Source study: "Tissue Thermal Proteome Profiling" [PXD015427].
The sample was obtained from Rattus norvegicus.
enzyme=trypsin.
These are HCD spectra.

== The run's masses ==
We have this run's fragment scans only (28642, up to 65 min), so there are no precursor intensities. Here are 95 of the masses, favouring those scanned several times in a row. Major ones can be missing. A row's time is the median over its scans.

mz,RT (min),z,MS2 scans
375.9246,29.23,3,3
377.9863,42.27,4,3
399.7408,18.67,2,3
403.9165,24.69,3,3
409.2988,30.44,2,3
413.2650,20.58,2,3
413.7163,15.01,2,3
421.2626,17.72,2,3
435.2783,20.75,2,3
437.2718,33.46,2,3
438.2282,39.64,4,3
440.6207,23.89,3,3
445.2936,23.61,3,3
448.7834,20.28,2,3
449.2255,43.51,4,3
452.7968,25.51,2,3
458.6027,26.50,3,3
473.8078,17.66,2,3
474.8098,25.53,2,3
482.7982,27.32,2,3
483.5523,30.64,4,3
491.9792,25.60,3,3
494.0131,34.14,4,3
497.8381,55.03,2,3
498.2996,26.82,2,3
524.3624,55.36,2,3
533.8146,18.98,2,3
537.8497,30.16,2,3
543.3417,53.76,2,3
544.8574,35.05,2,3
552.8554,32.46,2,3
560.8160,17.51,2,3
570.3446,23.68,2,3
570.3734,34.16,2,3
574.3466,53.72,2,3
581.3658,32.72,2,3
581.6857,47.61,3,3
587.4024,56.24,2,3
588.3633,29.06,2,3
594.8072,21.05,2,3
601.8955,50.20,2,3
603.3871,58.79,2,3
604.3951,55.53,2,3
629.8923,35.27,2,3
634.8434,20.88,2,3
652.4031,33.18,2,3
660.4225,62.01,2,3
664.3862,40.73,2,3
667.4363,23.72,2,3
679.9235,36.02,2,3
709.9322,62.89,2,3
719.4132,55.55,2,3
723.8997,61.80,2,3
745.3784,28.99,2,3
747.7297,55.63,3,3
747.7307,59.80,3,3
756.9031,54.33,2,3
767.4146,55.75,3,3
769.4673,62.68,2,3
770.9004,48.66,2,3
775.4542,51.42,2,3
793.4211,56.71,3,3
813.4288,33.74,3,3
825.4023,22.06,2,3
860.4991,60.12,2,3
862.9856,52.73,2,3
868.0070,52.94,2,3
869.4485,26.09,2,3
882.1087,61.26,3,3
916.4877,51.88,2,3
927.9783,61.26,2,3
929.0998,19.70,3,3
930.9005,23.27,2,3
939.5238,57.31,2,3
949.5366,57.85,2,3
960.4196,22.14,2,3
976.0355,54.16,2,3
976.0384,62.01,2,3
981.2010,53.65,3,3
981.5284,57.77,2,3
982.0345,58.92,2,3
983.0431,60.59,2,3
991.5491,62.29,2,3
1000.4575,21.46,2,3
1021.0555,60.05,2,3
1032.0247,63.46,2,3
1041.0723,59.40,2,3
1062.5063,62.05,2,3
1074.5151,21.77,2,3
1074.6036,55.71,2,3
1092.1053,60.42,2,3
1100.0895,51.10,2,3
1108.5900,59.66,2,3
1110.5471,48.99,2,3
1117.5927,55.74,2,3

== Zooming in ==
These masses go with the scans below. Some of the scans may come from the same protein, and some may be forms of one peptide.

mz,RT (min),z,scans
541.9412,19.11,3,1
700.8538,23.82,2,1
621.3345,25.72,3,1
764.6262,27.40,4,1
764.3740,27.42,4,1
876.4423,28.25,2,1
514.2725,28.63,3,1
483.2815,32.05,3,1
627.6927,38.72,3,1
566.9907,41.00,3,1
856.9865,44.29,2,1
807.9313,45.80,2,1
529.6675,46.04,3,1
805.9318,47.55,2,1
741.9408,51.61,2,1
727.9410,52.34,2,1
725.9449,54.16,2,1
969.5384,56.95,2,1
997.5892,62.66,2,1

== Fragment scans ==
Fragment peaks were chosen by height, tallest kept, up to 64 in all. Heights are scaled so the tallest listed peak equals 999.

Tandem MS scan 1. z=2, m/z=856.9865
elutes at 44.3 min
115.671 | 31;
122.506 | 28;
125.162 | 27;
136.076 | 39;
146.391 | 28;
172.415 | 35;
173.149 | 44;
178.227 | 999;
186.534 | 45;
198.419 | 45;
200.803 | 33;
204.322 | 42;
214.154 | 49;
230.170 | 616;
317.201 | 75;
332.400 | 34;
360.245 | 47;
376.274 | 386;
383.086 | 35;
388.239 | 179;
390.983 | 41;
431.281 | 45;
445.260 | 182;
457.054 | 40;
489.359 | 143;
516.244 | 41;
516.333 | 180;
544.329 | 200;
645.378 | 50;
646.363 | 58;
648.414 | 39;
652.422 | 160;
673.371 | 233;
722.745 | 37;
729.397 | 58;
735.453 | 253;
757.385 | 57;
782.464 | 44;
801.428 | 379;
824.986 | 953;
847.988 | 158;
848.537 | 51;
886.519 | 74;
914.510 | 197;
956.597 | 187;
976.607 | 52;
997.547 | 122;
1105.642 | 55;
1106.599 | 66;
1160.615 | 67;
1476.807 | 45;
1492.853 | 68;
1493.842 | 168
Candidate: [TMT6plex]-SAGVEQLM[Oxidation]YIK[TMT6plex] (prob. 0.99)
From: Similar to XAP-5 protein (Predicted), isoform CRA_a (Fam50a, A6KRQ9)
Ions assigned:
imm. Y 136.076
cleaved tag 230.170
b1 317.201
a2 360.245
y1 376.274
b2 388.239
b3 445.260
y2 489.359
a4 516.333
b4 544.329
a5 645.378
y3 652.422
b5 673.371
b6 801.428
precursor-CH4SO++ 824.986
y5-CH4SO 848.537
a7 886.519
b7 914.510
y6-CH4SO 976.607
b8-CH4SO 997.547
y7-CH4SO 1105.642
b9-CH4SO 1160.615

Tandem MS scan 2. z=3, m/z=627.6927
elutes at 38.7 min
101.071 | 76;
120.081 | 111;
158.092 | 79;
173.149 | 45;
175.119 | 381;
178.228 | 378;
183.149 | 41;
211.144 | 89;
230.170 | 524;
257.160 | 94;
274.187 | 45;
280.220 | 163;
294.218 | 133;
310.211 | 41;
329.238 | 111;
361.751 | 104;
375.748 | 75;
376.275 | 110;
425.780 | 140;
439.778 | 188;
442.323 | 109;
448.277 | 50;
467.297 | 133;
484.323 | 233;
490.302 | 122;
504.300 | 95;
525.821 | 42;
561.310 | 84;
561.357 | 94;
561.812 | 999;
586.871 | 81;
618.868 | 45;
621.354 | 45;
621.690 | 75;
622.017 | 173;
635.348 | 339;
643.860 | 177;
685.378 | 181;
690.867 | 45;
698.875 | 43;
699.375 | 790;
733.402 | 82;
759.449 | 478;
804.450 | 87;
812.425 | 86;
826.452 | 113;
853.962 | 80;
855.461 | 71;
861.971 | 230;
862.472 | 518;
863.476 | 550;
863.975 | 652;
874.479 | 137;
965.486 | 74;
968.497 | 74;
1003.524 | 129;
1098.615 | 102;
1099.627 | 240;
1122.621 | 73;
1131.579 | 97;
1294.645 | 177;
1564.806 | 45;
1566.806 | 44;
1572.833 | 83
Candidate: [TMT6plex]-K[TMT6plex]YQEDFQPLVR (prob. 0.99)
From: Queuine tRNA-ribosyltransferase accessory subunit 2 (Qtrt2, A0A1W2Q6P4)
Ions assigned:
imm. Q 101.071
imm. F 120.081
y1-NH3 158.092
y1 175.119
int. PL-CO 183.149
int. PL 211.144
cleaved tag 230.170
y2-NH3 257.160
y2 274.187
b1++ 294.218
int. PLV 310.211
b2++ 375.748
b3++ 439.778
y4-NH3 467.297
y4 484.323
b4++ 504.300
b5++ 561.812
precursor-H2O+++ 621.690
precursor-NH3+++ 622.017
b6++ 635.348
b7-NH3++ 690.867
b7++ 699.375
y6 759.449
b9++ 804.450
y7 874.479
y8 1003.524
b5 1122.621
y9 1131.579
y10 1294.645

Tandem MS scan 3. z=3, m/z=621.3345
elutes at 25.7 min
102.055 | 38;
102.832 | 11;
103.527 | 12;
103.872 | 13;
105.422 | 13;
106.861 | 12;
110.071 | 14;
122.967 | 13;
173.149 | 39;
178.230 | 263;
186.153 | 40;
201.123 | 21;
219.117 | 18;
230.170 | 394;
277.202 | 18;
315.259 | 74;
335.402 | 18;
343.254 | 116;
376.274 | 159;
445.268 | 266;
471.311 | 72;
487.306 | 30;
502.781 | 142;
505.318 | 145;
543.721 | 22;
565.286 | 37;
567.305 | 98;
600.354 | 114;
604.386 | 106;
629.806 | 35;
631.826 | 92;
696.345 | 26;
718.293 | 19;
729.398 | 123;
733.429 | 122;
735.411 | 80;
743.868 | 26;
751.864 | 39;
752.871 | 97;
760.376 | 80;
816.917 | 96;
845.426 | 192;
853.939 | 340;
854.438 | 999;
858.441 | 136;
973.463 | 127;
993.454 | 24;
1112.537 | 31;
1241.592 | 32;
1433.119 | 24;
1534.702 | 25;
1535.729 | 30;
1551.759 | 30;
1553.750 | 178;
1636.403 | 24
Candidate: [TMT6plex]-LQEEEDREVEK[TMT6plex] (prob. 0.99)
From: Ras association domain-containing protein 2 (Rassf2, Q3B7D5)
Ions assigned:
imm. E 102.055
cleaved tag 230.170
a1 315.259
b1 343.254
y1 376.274
y5++ 445.268
b2 471.311
y2-H2O 487.306
y6++ 502.781
y2 505.318
b7++ 565.286
y7++ 567.305
b3 600.354
y3 604.386
b8++ 629.806
y8++ 631.826
y9++ 696.345
b4 729.398
y4 733.429
b10++ 743.868
y10-NH3++ 751.864
y10++ 760.376
b5 858.441
b6 973.463
b7-NH3 1112.537
b8-NH3 1241.592

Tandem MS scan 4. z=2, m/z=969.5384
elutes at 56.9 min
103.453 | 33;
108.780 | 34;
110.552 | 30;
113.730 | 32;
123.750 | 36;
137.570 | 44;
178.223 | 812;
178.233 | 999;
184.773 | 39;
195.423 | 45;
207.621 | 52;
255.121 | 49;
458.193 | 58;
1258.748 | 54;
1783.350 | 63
Candidate: unassigned

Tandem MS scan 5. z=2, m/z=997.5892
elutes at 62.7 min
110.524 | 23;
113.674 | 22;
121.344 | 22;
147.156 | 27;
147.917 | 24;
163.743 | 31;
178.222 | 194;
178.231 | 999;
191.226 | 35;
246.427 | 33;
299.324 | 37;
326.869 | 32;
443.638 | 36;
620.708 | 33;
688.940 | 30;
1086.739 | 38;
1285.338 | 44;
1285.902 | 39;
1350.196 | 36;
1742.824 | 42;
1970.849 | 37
Candidate: no peptide assigned

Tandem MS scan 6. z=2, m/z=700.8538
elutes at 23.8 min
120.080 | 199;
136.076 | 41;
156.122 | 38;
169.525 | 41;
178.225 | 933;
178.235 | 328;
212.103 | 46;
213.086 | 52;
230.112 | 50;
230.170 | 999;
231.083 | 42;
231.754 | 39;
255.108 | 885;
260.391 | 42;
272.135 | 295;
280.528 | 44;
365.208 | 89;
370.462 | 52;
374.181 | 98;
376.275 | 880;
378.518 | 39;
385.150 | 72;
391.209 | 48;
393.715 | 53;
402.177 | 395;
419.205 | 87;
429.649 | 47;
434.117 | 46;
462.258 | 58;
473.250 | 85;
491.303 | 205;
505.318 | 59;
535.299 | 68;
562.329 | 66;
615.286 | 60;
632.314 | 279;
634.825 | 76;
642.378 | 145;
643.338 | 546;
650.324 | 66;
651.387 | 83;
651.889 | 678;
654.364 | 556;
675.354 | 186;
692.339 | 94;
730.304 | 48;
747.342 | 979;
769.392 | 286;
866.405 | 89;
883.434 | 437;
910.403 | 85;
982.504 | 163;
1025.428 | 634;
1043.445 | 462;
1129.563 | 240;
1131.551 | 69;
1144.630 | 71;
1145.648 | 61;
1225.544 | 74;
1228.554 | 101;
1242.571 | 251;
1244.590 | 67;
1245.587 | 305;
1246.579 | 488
Candidate: DRFVNDYDK[TMT6plex] (prob. 0.99)
From: Reticulocalbin-2 (Rcn2, Q62703)
Ions assigned:
imm. F 120.080
imm. Y 136.076
cleaved tag 230.170
b2-NH3 255.108
b2 272.135
y1 376.275
a3 391.209
b3-NH3 402.177
b3 419.205
y2 491.303
b5-NH3 615.286
b5 632.314
y8-NH3++ 634.825
y8++ 643.338
y3 654.364
precursor-NH3++ 692.339
b6 747.342
y4 769.392
y5-NH3 866.405
y5 883.434
b7 910.403
y6 982.504
b8 1025.428
y7 1129.563

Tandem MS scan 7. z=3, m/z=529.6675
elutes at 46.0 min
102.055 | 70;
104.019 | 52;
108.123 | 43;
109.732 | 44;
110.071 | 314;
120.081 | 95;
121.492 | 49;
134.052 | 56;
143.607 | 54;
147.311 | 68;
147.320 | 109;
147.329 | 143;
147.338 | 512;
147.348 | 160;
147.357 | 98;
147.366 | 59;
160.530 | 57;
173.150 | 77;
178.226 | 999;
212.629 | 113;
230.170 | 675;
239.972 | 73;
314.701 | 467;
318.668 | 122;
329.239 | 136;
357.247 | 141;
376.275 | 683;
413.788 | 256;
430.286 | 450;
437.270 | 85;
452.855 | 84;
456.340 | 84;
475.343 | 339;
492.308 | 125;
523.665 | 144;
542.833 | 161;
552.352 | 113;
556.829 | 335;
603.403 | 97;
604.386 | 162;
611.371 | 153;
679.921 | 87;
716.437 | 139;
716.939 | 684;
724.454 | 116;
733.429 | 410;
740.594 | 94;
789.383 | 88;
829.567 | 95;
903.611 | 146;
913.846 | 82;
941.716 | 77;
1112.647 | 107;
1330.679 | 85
Candidate: [TMT6plex]-RIELLEEVK[TMT6plex] (prob. 0.85)
From: RNA helicase aquarius (Aqr, A6HP79)
Ions assigned:
imm. E 102.055
cleaved tag 230.170
b3++ 314.701
y1 376.275
y2 475.343
b6++ 492.308
precursor-H2O+++ 523.665
b7++ 556.829
y3 604.386
b3-NH3 611.371
b4-NH3 724.454
y4 733.429
b7 1112.647

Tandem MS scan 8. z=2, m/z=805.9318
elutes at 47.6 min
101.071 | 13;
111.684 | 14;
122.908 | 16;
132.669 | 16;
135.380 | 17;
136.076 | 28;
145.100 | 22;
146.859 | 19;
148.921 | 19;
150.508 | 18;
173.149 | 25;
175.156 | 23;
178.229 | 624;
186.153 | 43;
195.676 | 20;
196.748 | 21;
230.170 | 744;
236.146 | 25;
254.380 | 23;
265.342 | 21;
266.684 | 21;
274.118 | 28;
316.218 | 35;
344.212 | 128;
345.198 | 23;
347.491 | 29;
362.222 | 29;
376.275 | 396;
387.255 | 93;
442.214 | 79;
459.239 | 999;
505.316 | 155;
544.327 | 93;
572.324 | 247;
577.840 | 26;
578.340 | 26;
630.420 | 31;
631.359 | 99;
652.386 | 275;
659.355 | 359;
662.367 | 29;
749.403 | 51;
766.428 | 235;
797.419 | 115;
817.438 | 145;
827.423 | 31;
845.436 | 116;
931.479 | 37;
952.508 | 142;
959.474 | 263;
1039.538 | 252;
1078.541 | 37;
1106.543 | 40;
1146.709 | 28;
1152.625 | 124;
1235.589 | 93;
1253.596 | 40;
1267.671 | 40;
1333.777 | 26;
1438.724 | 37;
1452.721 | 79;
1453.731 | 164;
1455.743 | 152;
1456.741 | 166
Candidate: [TMT6plex]-NDISWNFEK[TMT6plex] (prob. 0.99)
From: Glutathione peroxidase 1 (Gpx1, P04041)
Ions assigned:
cleaved tag 230.170
int. SW 274.118
a1 316.218
b1 344.212
y1 376.275
b2-NH3 442.214
b2 459.239
y2 505.316
a3 544.327
b3 572.324
a4 631.359
y3 652.386
b4 659.355
y4-NH3 749.403
y4 766.428
precursor-NH3++ 797.419
a5 817.438
b5-H2O 827.423
b5 845.436
a6 931.479
y5 952.508
b6 959.474
y6 1039.538
b7 1106.543
y7 1152.625
b8 1235.589

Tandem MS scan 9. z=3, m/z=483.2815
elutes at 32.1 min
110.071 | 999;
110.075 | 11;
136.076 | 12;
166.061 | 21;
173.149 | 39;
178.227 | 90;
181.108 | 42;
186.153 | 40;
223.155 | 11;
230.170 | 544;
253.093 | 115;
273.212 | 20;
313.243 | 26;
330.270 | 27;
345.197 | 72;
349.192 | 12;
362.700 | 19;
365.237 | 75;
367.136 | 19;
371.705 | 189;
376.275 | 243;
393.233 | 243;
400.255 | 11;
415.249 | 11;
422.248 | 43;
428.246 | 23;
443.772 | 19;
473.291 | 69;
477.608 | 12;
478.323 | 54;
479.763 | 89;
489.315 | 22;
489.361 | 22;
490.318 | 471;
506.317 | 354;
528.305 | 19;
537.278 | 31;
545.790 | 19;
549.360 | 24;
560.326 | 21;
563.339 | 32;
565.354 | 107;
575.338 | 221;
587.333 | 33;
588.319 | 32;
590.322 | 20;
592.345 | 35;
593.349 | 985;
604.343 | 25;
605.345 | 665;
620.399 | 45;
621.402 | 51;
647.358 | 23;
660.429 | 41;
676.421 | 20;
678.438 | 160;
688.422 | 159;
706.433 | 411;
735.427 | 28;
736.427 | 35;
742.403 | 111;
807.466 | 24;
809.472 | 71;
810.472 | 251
Candidate: [TMT6plex]-YLSLHDNK[TMT6plex] (prob. 0.99)
From: WD repeat-containing protein 82 (Wdr82, M0R565)
Ions assigned:
imm. H 110.071
imm. Y 136.076
cleaved tag 230.170
int. HD 253.093
y4-H2O++ 362.700
a1 365.237
int. HDN 367.136
y4++ 371.705
y1 376.275
b1 393.233
b5++ 422.248
y5++ 428.246
y2-NH3 473.291
precursor-NH3+++ 477.608
a2 478.323
b6++ 479.763
y2 490.318
b2 506.317
y7++ 528.305
a3 565.354
b3-H2O 575.338
y3-H2O 587.333
y3-NH3 588.319
b3 593.349
y3 605.345
a4 678.438
b4-H2O 688.422
b4 706.433
y4 742.403

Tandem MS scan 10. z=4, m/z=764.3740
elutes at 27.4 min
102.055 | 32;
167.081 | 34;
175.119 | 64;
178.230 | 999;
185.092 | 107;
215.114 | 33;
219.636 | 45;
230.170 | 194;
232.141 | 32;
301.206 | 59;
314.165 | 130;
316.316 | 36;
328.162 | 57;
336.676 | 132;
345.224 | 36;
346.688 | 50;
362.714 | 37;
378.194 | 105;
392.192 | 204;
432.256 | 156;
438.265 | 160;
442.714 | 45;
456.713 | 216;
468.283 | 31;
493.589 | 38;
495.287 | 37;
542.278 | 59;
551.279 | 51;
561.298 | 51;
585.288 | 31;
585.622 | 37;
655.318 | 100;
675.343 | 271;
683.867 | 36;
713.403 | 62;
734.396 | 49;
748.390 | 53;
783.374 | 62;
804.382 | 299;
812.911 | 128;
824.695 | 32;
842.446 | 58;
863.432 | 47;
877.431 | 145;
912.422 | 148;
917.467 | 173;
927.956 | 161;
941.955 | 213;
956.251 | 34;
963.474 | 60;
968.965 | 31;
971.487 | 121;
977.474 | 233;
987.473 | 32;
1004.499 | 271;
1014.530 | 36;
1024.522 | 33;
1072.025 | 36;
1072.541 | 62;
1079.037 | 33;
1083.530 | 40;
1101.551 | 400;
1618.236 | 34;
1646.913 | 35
Candidate: [TMT6plex]-AHGC[Carbamidomethyl]QEPK[TMT6plex]EEEEAPSLENESLGR (prob. 0.99)
From: Ras-responsive element-binding protein 1 (Rreb1, A0A0G2K4K0)
Ions assigned:
imm. E 102.055
int. PS-H2O 167.081
y1 175.119
int. PS 185.092
y2-NH3 215.114
b2++ 219.636
cleaved tag 230.170
y2 232.141
b1 301.206
b4++ 328.162
y3 345.224
b5++ 392.192
y4 432.256
b2 438.265
b6++ 456.713
b3 495.287
b10+++ 542.278
y10++ 551.279
y5 561.298
b11+++ 585.288
b11+++ iso1 585.622
b4 655.318
y6 675.343
b8++ 683.867
int. EPK[TMT6plex]E 713.403
b9++ 748.390
b5 783.374
y7 804.382
b10++ 812.911
int. PK[TMT6plex]EEE 842.446
b11++ 877.431
b6 912.422
y8 917.467
b12++ 941.955
b13-NH3++ 968.965
int. PK[TMT6plex]EEEE 971.487
b13++ 977.474
y9-NH3 987.473
y9 1004.499
y10-H2O 1083.530
y10 1101.551

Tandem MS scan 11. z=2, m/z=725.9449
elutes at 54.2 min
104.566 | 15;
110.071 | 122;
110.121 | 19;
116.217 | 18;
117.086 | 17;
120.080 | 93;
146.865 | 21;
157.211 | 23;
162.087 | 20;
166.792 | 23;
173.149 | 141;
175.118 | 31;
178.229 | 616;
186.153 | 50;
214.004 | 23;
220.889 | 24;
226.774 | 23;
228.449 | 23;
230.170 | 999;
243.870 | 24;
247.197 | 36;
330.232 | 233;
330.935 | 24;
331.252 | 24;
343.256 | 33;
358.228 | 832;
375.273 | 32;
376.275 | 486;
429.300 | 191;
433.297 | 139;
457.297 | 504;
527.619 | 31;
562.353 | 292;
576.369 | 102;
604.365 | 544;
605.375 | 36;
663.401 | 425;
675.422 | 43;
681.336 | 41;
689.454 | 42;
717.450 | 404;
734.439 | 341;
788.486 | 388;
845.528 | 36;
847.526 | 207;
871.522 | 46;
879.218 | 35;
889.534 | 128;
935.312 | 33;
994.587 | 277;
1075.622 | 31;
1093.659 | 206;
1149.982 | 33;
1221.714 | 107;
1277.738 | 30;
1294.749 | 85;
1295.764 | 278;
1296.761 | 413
Candidate: [TMT6plex]-QVFLATWK[TMT6plex] (prob. 0.99)
From: AP-2 complex subunit beta (Ap2b1, P62944)
Ions assigned:
imm. F 120.080
cleaved tag 230.170
a1 330.232
b1 358.228
y1 376.275
a2 429.300
b2 457.297
y2 562.353
a3 576.369
b3 604.365
y3 663.401
a4 689.454
b4 717.450
y4 734.439
b5 788.486
y5 847.526
b6-H2O 871.522
b6 889.534
y6 994.587
b7 1075.622
y7 1093.659

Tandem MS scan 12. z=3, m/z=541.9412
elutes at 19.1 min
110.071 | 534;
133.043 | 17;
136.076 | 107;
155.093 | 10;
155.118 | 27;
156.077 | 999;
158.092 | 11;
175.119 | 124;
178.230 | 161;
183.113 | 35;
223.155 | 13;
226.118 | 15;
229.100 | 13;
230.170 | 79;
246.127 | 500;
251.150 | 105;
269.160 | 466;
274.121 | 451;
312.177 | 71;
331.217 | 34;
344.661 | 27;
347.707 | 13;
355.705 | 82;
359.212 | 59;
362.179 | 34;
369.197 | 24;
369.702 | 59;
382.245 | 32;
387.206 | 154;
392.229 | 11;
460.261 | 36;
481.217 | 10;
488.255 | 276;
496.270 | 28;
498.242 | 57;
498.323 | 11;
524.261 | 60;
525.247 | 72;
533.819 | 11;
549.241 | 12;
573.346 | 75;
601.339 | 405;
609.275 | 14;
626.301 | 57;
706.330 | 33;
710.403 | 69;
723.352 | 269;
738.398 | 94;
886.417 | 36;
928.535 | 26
Candidate: [TMT6plex]-EELHYPQGEHR (prob. 0.99)
From: Reticulocalbin-2 (Rcn2, Q62703)
Ions assigned:
imm. H 110.071
imm. Y 136.076
y1-NH3 158.092
y1 175.119
int. LH-CO 223.155
int. PQ 226.118
cleaved tag 230.170
int. LH 251.150
y2 312.177
a1 331.217
b1 359.212
y6++ 362.179
b4++ 369.702
a2 460.261
y4-NH3 481.217
b2 488.255
y4 498.242
int. PQGEH 549.241
a3 573.346
b3 601.339
y5-NH3 609.275
y5 626.301
y6-NH3 706.330
a4 710.403
y6 723.352
b4 738.398
y7 886.417

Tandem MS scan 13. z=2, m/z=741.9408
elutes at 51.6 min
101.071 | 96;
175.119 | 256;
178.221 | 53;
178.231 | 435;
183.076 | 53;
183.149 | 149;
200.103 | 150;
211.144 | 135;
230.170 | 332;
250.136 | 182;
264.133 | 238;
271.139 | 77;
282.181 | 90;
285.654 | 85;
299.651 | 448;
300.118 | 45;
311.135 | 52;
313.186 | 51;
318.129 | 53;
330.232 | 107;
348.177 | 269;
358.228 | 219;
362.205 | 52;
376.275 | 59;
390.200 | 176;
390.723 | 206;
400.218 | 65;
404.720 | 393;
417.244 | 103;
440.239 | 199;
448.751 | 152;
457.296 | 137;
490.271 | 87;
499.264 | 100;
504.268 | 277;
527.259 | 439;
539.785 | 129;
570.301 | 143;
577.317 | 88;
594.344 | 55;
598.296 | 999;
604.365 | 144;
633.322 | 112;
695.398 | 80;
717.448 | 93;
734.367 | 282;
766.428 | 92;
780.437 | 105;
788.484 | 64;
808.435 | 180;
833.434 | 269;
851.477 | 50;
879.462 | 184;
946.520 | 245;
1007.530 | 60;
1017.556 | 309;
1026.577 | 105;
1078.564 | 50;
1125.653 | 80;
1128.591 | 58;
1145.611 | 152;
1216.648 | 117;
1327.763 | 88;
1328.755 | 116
Candidate: [TMT6plex]-QVFLATW[Dioxidation]K[TMT6plex] (prob. 0.40)
From: AP-2 complex subunit beta (Ap2b1, P62944), if the peptide is right
Ions assigned:
imm. Q 101.071
cleaved tag 230.170
a1 330.232
b1 358.228
y1 376.275
b2 457.296
y2-NH3 577.317
y2 594.344
b3 604.365
y3 695.398
b4 717.448
y4 766.428
b5 788.484
y6 1026.577
y7 1125.653

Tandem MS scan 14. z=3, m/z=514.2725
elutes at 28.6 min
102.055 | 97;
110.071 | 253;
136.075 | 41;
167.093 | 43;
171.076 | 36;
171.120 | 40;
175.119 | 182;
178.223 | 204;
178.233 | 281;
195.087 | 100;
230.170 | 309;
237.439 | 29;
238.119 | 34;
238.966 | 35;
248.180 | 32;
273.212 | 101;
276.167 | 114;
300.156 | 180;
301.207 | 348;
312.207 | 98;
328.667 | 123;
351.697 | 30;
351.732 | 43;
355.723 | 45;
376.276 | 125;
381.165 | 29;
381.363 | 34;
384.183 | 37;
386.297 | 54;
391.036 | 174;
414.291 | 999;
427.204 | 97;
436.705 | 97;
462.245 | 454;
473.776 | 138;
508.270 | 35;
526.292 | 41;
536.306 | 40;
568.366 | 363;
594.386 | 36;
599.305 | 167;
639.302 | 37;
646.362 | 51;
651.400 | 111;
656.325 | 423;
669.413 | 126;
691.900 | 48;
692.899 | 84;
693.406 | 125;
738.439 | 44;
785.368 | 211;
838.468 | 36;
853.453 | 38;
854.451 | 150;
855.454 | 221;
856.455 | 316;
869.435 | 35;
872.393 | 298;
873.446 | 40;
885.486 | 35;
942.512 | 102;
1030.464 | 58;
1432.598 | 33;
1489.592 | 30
Candidate: [TMT6plex]-ALPGTSEGHWTR (prob. 0.99)
From: Thrombomodulin (Thbd, O35370)
Ions assigned:
imm. E 102.055
imm. H 110.071
int. GH-CO 167.093
y1 175.119
int. GH 195.087
cleaved tag 230.170
a1 273.212
y2 276.167
y4++ 300.156
b1 301.207
y5++ 328.667
int. GHW 381.165
y6-H2O++ 384.183
a2 386.297
b2 414.291
y7++ 436.705
y3 462.245
precursor-H2O+++ 508.270
b4 568.366
y4 599.305
y5-NH3 639.302
b5-H2O 651.400
y5 656.325
b5 669.413
b6-H2O 738.439
y6 785.368
y7 872.393
b7 885.486
b8 942.512
y9 1030.464

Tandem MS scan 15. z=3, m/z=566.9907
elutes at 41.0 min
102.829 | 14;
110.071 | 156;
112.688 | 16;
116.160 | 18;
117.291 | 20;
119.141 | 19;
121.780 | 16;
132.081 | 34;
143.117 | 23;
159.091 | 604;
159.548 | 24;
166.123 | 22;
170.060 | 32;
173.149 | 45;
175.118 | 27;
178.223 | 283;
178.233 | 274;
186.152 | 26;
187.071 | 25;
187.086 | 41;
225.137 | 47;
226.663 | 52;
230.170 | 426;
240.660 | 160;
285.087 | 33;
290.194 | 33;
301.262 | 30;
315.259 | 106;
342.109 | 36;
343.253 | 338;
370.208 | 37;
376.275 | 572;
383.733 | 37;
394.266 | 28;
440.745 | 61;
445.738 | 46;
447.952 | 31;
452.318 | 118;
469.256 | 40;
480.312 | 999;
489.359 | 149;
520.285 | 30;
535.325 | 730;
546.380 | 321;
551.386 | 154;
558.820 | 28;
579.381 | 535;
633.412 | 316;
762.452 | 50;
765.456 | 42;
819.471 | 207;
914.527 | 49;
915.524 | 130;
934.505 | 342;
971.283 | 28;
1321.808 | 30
Candidate: [TMT6plex]-IHVWN[Deamidated]GESGIK[TMT6plex] (prob. 0.99)
From: WD repeat-containing protein 82 (Wdr82, M0R565)
Ions assigned:
imm. H 110.071
imm. W 159.091
int. GE 187.071
cleaved tag 230.170
b2++ 240.660
b3++ 290.194
a1 315.259
b1 343.253
y1 376.275
b5++ 440.745
a2 452.318
b6++ 469.256
b2 480.312
y2 489.359
y3 546.380
a3 551.386
b3 579.381
y4 633.412
y5 762.452
b4 765.456
y6 819.471
y7 934.505

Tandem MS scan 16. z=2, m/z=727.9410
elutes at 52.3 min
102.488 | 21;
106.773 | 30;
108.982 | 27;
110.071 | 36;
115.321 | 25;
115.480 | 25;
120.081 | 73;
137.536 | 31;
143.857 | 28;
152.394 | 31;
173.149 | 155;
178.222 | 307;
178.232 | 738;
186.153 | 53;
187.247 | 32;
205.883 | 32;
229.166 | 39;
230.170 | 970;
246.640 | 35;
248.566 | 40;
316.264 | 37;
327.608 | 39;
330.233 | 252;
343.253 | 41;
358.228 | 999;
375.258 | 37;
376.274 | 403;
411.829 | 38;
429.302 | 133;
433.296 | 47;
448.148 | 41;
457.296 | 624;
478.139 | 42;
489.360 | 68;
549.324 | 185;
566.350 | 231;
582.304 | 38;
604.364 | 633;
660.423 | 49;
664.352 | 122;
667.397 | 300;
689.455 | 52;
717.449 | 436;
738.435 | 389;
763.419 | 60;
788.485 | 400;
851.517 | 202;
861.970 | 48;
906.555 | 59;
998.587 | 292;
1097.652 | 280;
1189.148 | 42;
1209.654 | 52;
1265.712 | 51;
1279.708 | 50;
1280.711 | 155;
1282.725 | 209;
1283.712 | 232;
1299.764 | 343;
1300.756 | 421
Against scan 11, the neutral mass is about 3.99 Da heavier. Shared peaks include scan 11's b1, b2, b3, b4, b5 and y1. Shifted by that mass: scan 11's y2 to 566.350, y3 to 667.397, y4 to 738.435, y5 to 851.517, y6 to 998.587.
Candidate: [TMT6plex]-QVFLATW[Trp->Kynurenin]K[TMT6plex] (prob. 0.90)
From: AP-2 complex subunit beta (Ap2b1, P62944)
Ions assigned:
imm. F 120.081
cleaved tag 230.170
a1 330.233
b1 358.228
y1 376.274
a2 429.302
b2 457.296
y2 566.350
b3 604.364
y3 667.397
a4 689.455
b4 717.449
y4 738.435
b5 788.485
y5 851.517
y6 998.587
y7 1097.652

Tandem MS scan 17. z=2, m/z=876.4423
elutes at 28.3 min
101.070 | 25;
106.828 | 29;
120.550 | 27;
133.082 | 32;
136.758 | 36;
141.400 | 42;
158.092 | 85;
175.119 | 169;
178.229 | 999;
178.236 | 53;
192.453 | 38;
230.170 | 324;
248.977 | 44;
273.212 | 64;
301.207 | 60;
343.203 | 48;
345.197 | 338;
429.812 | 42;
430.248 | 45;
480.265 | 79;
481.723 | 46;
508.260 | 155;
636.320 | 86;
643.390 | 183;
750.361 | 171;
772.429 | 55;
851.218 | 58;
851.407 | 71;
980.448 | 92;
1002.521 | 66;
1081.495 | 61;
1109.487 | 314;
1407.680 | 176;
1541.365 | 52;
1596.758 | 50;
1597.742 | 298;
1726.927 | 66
Candidate: [TMT6plex]-DYQNTEEVQQLR (prob. 0.99)
From: Kinetochore associated 1 (Kntc1, A0A8I6G9X6)
Ions assigned:
imm. Q 101.070
y1-NH3 158.092
y1 175.119
cleaved tag 230.170
b1 345.197
a2 480.265
b2 508.260
b3 636.320
y5 643.390
b4 750.361
y6 772.429
b5 851.407
b6 980.448
y8 1002.521
a7 1081.495
b7 1109.487
y11 1407.680

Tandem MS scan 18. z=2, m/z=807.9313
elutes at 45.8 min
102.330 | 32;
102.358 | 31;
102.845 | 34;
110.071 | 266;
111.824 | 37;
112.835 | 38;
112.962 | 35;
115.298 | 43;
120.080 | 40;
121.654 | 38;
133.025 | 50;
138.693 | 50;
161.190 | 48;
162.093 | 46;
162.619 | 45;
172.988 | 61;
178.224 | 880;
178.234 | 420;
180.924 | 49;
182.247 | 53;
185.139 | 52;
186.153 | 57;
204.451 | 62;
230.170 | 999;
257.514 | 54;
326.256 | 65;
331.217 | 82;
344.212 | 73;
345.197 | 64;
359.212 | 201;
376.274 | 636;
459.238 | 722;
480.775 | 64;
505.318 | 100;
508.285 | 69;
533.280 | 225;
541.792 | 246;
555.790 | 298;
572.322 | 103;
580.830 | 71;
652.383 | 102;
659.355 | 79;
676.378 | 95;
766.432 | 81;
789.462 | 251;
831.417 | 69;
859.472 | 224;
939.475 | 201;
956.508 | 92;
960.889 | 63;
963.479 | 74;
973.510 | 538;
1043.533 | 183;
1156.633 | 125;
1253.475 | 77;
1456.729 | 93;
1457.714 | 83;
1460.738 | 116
Against scan 8, this peptide measures about 4.00 Da heavier. Recurring here: that scan's b1, b2, b3, b4, y1, y2, y3 and y4. Moved by the same mass: that scan's b6 to 963.479, y5 to 956.508, y6 to 1043.533.
Candidate: [TMT6plex]-NDISW[Trp->Kynurenin]NFEK[TMT6plex] (prob. 0.90)
From: Glutathione peroxidase 1 (Gpx1, P04041)
Ions assigned:
imm. F 120.080
cleaved tag 230.170
b1 344.212
y1 376.274
b2 459.238
y2 505.318
b3 572.322
y3 652.383
b4 659.355
y4 766.432
b5-H2O 831.417
y5-NH3 939.475
y5 956.508
b6 963.479
y6 1043.533

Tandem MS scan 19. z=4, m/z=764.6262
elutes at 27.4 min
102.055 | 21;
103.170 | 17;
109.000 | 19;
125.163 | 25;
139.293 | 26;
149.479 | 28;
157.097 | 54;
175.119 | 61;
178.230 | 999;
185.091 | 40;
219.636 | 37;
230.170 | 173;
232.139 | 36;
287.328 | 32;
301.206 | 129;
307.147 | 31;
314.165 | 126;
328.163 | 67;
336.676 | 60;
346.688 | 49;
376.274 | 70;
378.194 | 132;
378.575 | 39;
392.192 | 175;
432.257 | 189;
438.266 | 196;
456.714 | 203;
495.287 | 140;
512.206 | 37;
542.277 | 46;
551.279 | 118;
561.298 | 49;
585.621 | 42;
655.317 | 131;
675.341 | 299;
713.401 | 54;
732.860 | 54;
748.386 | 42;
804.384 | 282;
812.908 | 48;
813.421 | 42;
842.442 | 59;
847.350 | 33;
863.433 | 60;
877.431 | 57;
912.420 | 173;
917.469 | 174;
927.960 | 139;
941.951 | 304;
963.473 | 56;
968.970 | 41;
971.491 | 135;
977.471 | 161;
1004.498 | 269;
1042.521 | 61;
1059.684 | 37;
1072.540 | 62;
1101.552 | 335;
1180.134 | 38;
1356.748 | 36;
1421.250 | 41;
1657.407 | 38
Candidate: [TMT6plex]-AHGC[Carbamidomethyl]QEPK[TMT6plex]EEEEAPSLENESLGR with an M+1 precursor (prob. 0.99)
From: Ras-responsive element-binding protein 1 (Rreb1, A0A0G2K4K0)
Ions assigned:
imm. E 102.055
int. PS-CO 157.097
y1 175.119
int. PS 185.091
b2++ 219.636
cleaved tag 230.170
y2 232.139
b1 301.206
b4++ 328.163
b5++ 392.192
y4 432.257
b2 438.266
b6++ 456.714
b3 495.287
b10+++ 542.277
y10++ 551.279
y5 561.298
b4 655.317
y6 675.341
int. EPK[TMT6plex]E 713.401
b9++ 748.386
y7 804.384
b10++ 812.908
int. PK[TMT6plex]EEE 842.442
b11++ 877.431
b6 912.420
y8 917.469
b12++ 941.951
int. PK[TMT6plex]EEEE 971.491
b13++ 977.471
y9 1004.498
y10 1101.552

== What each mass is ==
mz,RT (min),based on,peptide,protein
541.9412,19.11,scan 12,[TMT6plex]-EELHYPQGEHR,Rcn2
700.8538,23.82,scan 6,DRFVNDYDK[TMT6plex],Rcn2
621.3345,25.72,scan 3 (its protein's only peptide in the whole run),[TMT6plex]-LQEEEDREVEK[TMT6plex],Rassf2 (rests on one peptide)
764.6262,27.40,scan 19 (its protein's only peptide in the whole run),[TMT6plex]-AHGC[Carbamidomethyl]QEPK[TMT6plex]EEEEAPSLENESLGR with an M+1 precursor,Rreb1 (rests on one peptide)
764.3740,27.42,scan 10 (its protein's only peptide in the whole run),[TMT6plex]-AHGC[Carbamidomethyl]QEPK[TMT6plex]EEEEAPSLENESLGR,Rreb1 (rests on one peptide)
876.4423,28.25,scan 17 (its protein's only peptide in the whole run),[TMT6plex]-DYQNTEEVQQLR,Kntc1 (rests on one peptide)
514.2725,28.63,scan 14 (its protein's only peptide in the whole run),[TMT6plex]-ALPGTSEGHWTR,Thbd (rests on one peptide)
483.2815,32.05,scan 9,[TMT6plex]-YLSLHDNK[TMT6plex],Wdr82
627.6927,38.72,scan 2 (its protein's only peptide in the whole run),[TMT6plex]-K[TMT6plex]YQEDFQPLVR,Qtrt2 (rests on one peptide)
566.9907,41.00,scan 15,[TMT6plex]-IHVWN[Deamidated]GESGIK[TMT6plex],Wdr82
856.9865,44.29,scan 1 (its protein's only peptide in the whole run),[TMT6plex]-SAGVEQLM[Oxidation]YIK[TMT6plex],Fam50a (rests on one peptide)
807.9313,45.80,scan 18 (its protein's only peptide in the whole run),[TMT6plex]-NDISW[Trp->Kynurenin]NFEK[TMT6plex],Gpx1 (rests on one peptide)
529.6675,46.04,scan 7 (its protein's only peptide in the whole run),[TMT6plex]-RIELLEEVK[TMT6plex],Aqr (rests on one peptide)
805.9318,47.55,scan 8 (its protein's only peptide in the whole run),[TMT6plex]-NDISWNFEK[TMT6plex],Gpx1 (rests on one peptide)
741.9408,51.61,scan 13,[TMT6plex]-QVFLATW[Dioxidation]K[TMT6plex] (only a guess),"Ap2b1, if the peptide is right"
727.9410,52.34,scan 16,[TMT6plex]-QVFLATW[Trp->Kynurenin]K[TMT6plex],Ap2b1
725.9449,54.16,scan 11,[TMT6plex]-QVFLATWK[TMT6plex],Ap2b1
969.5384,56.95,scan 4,unknown,-
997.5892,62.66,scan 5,unknown,-

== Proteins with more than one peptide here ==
- Scans 6 and 12: 2 peptides of Reticulocalbin-2 (Rcn2, Q62703). These scans cover residues 29-39 and 236-244 of its 320 residues.
- Scans 9 and 15: 2 peptides of WD repeat-containing protein 82 (Wdr82, M0R565). These scans cover residues 91-98 and 263-273 of its 314 residues.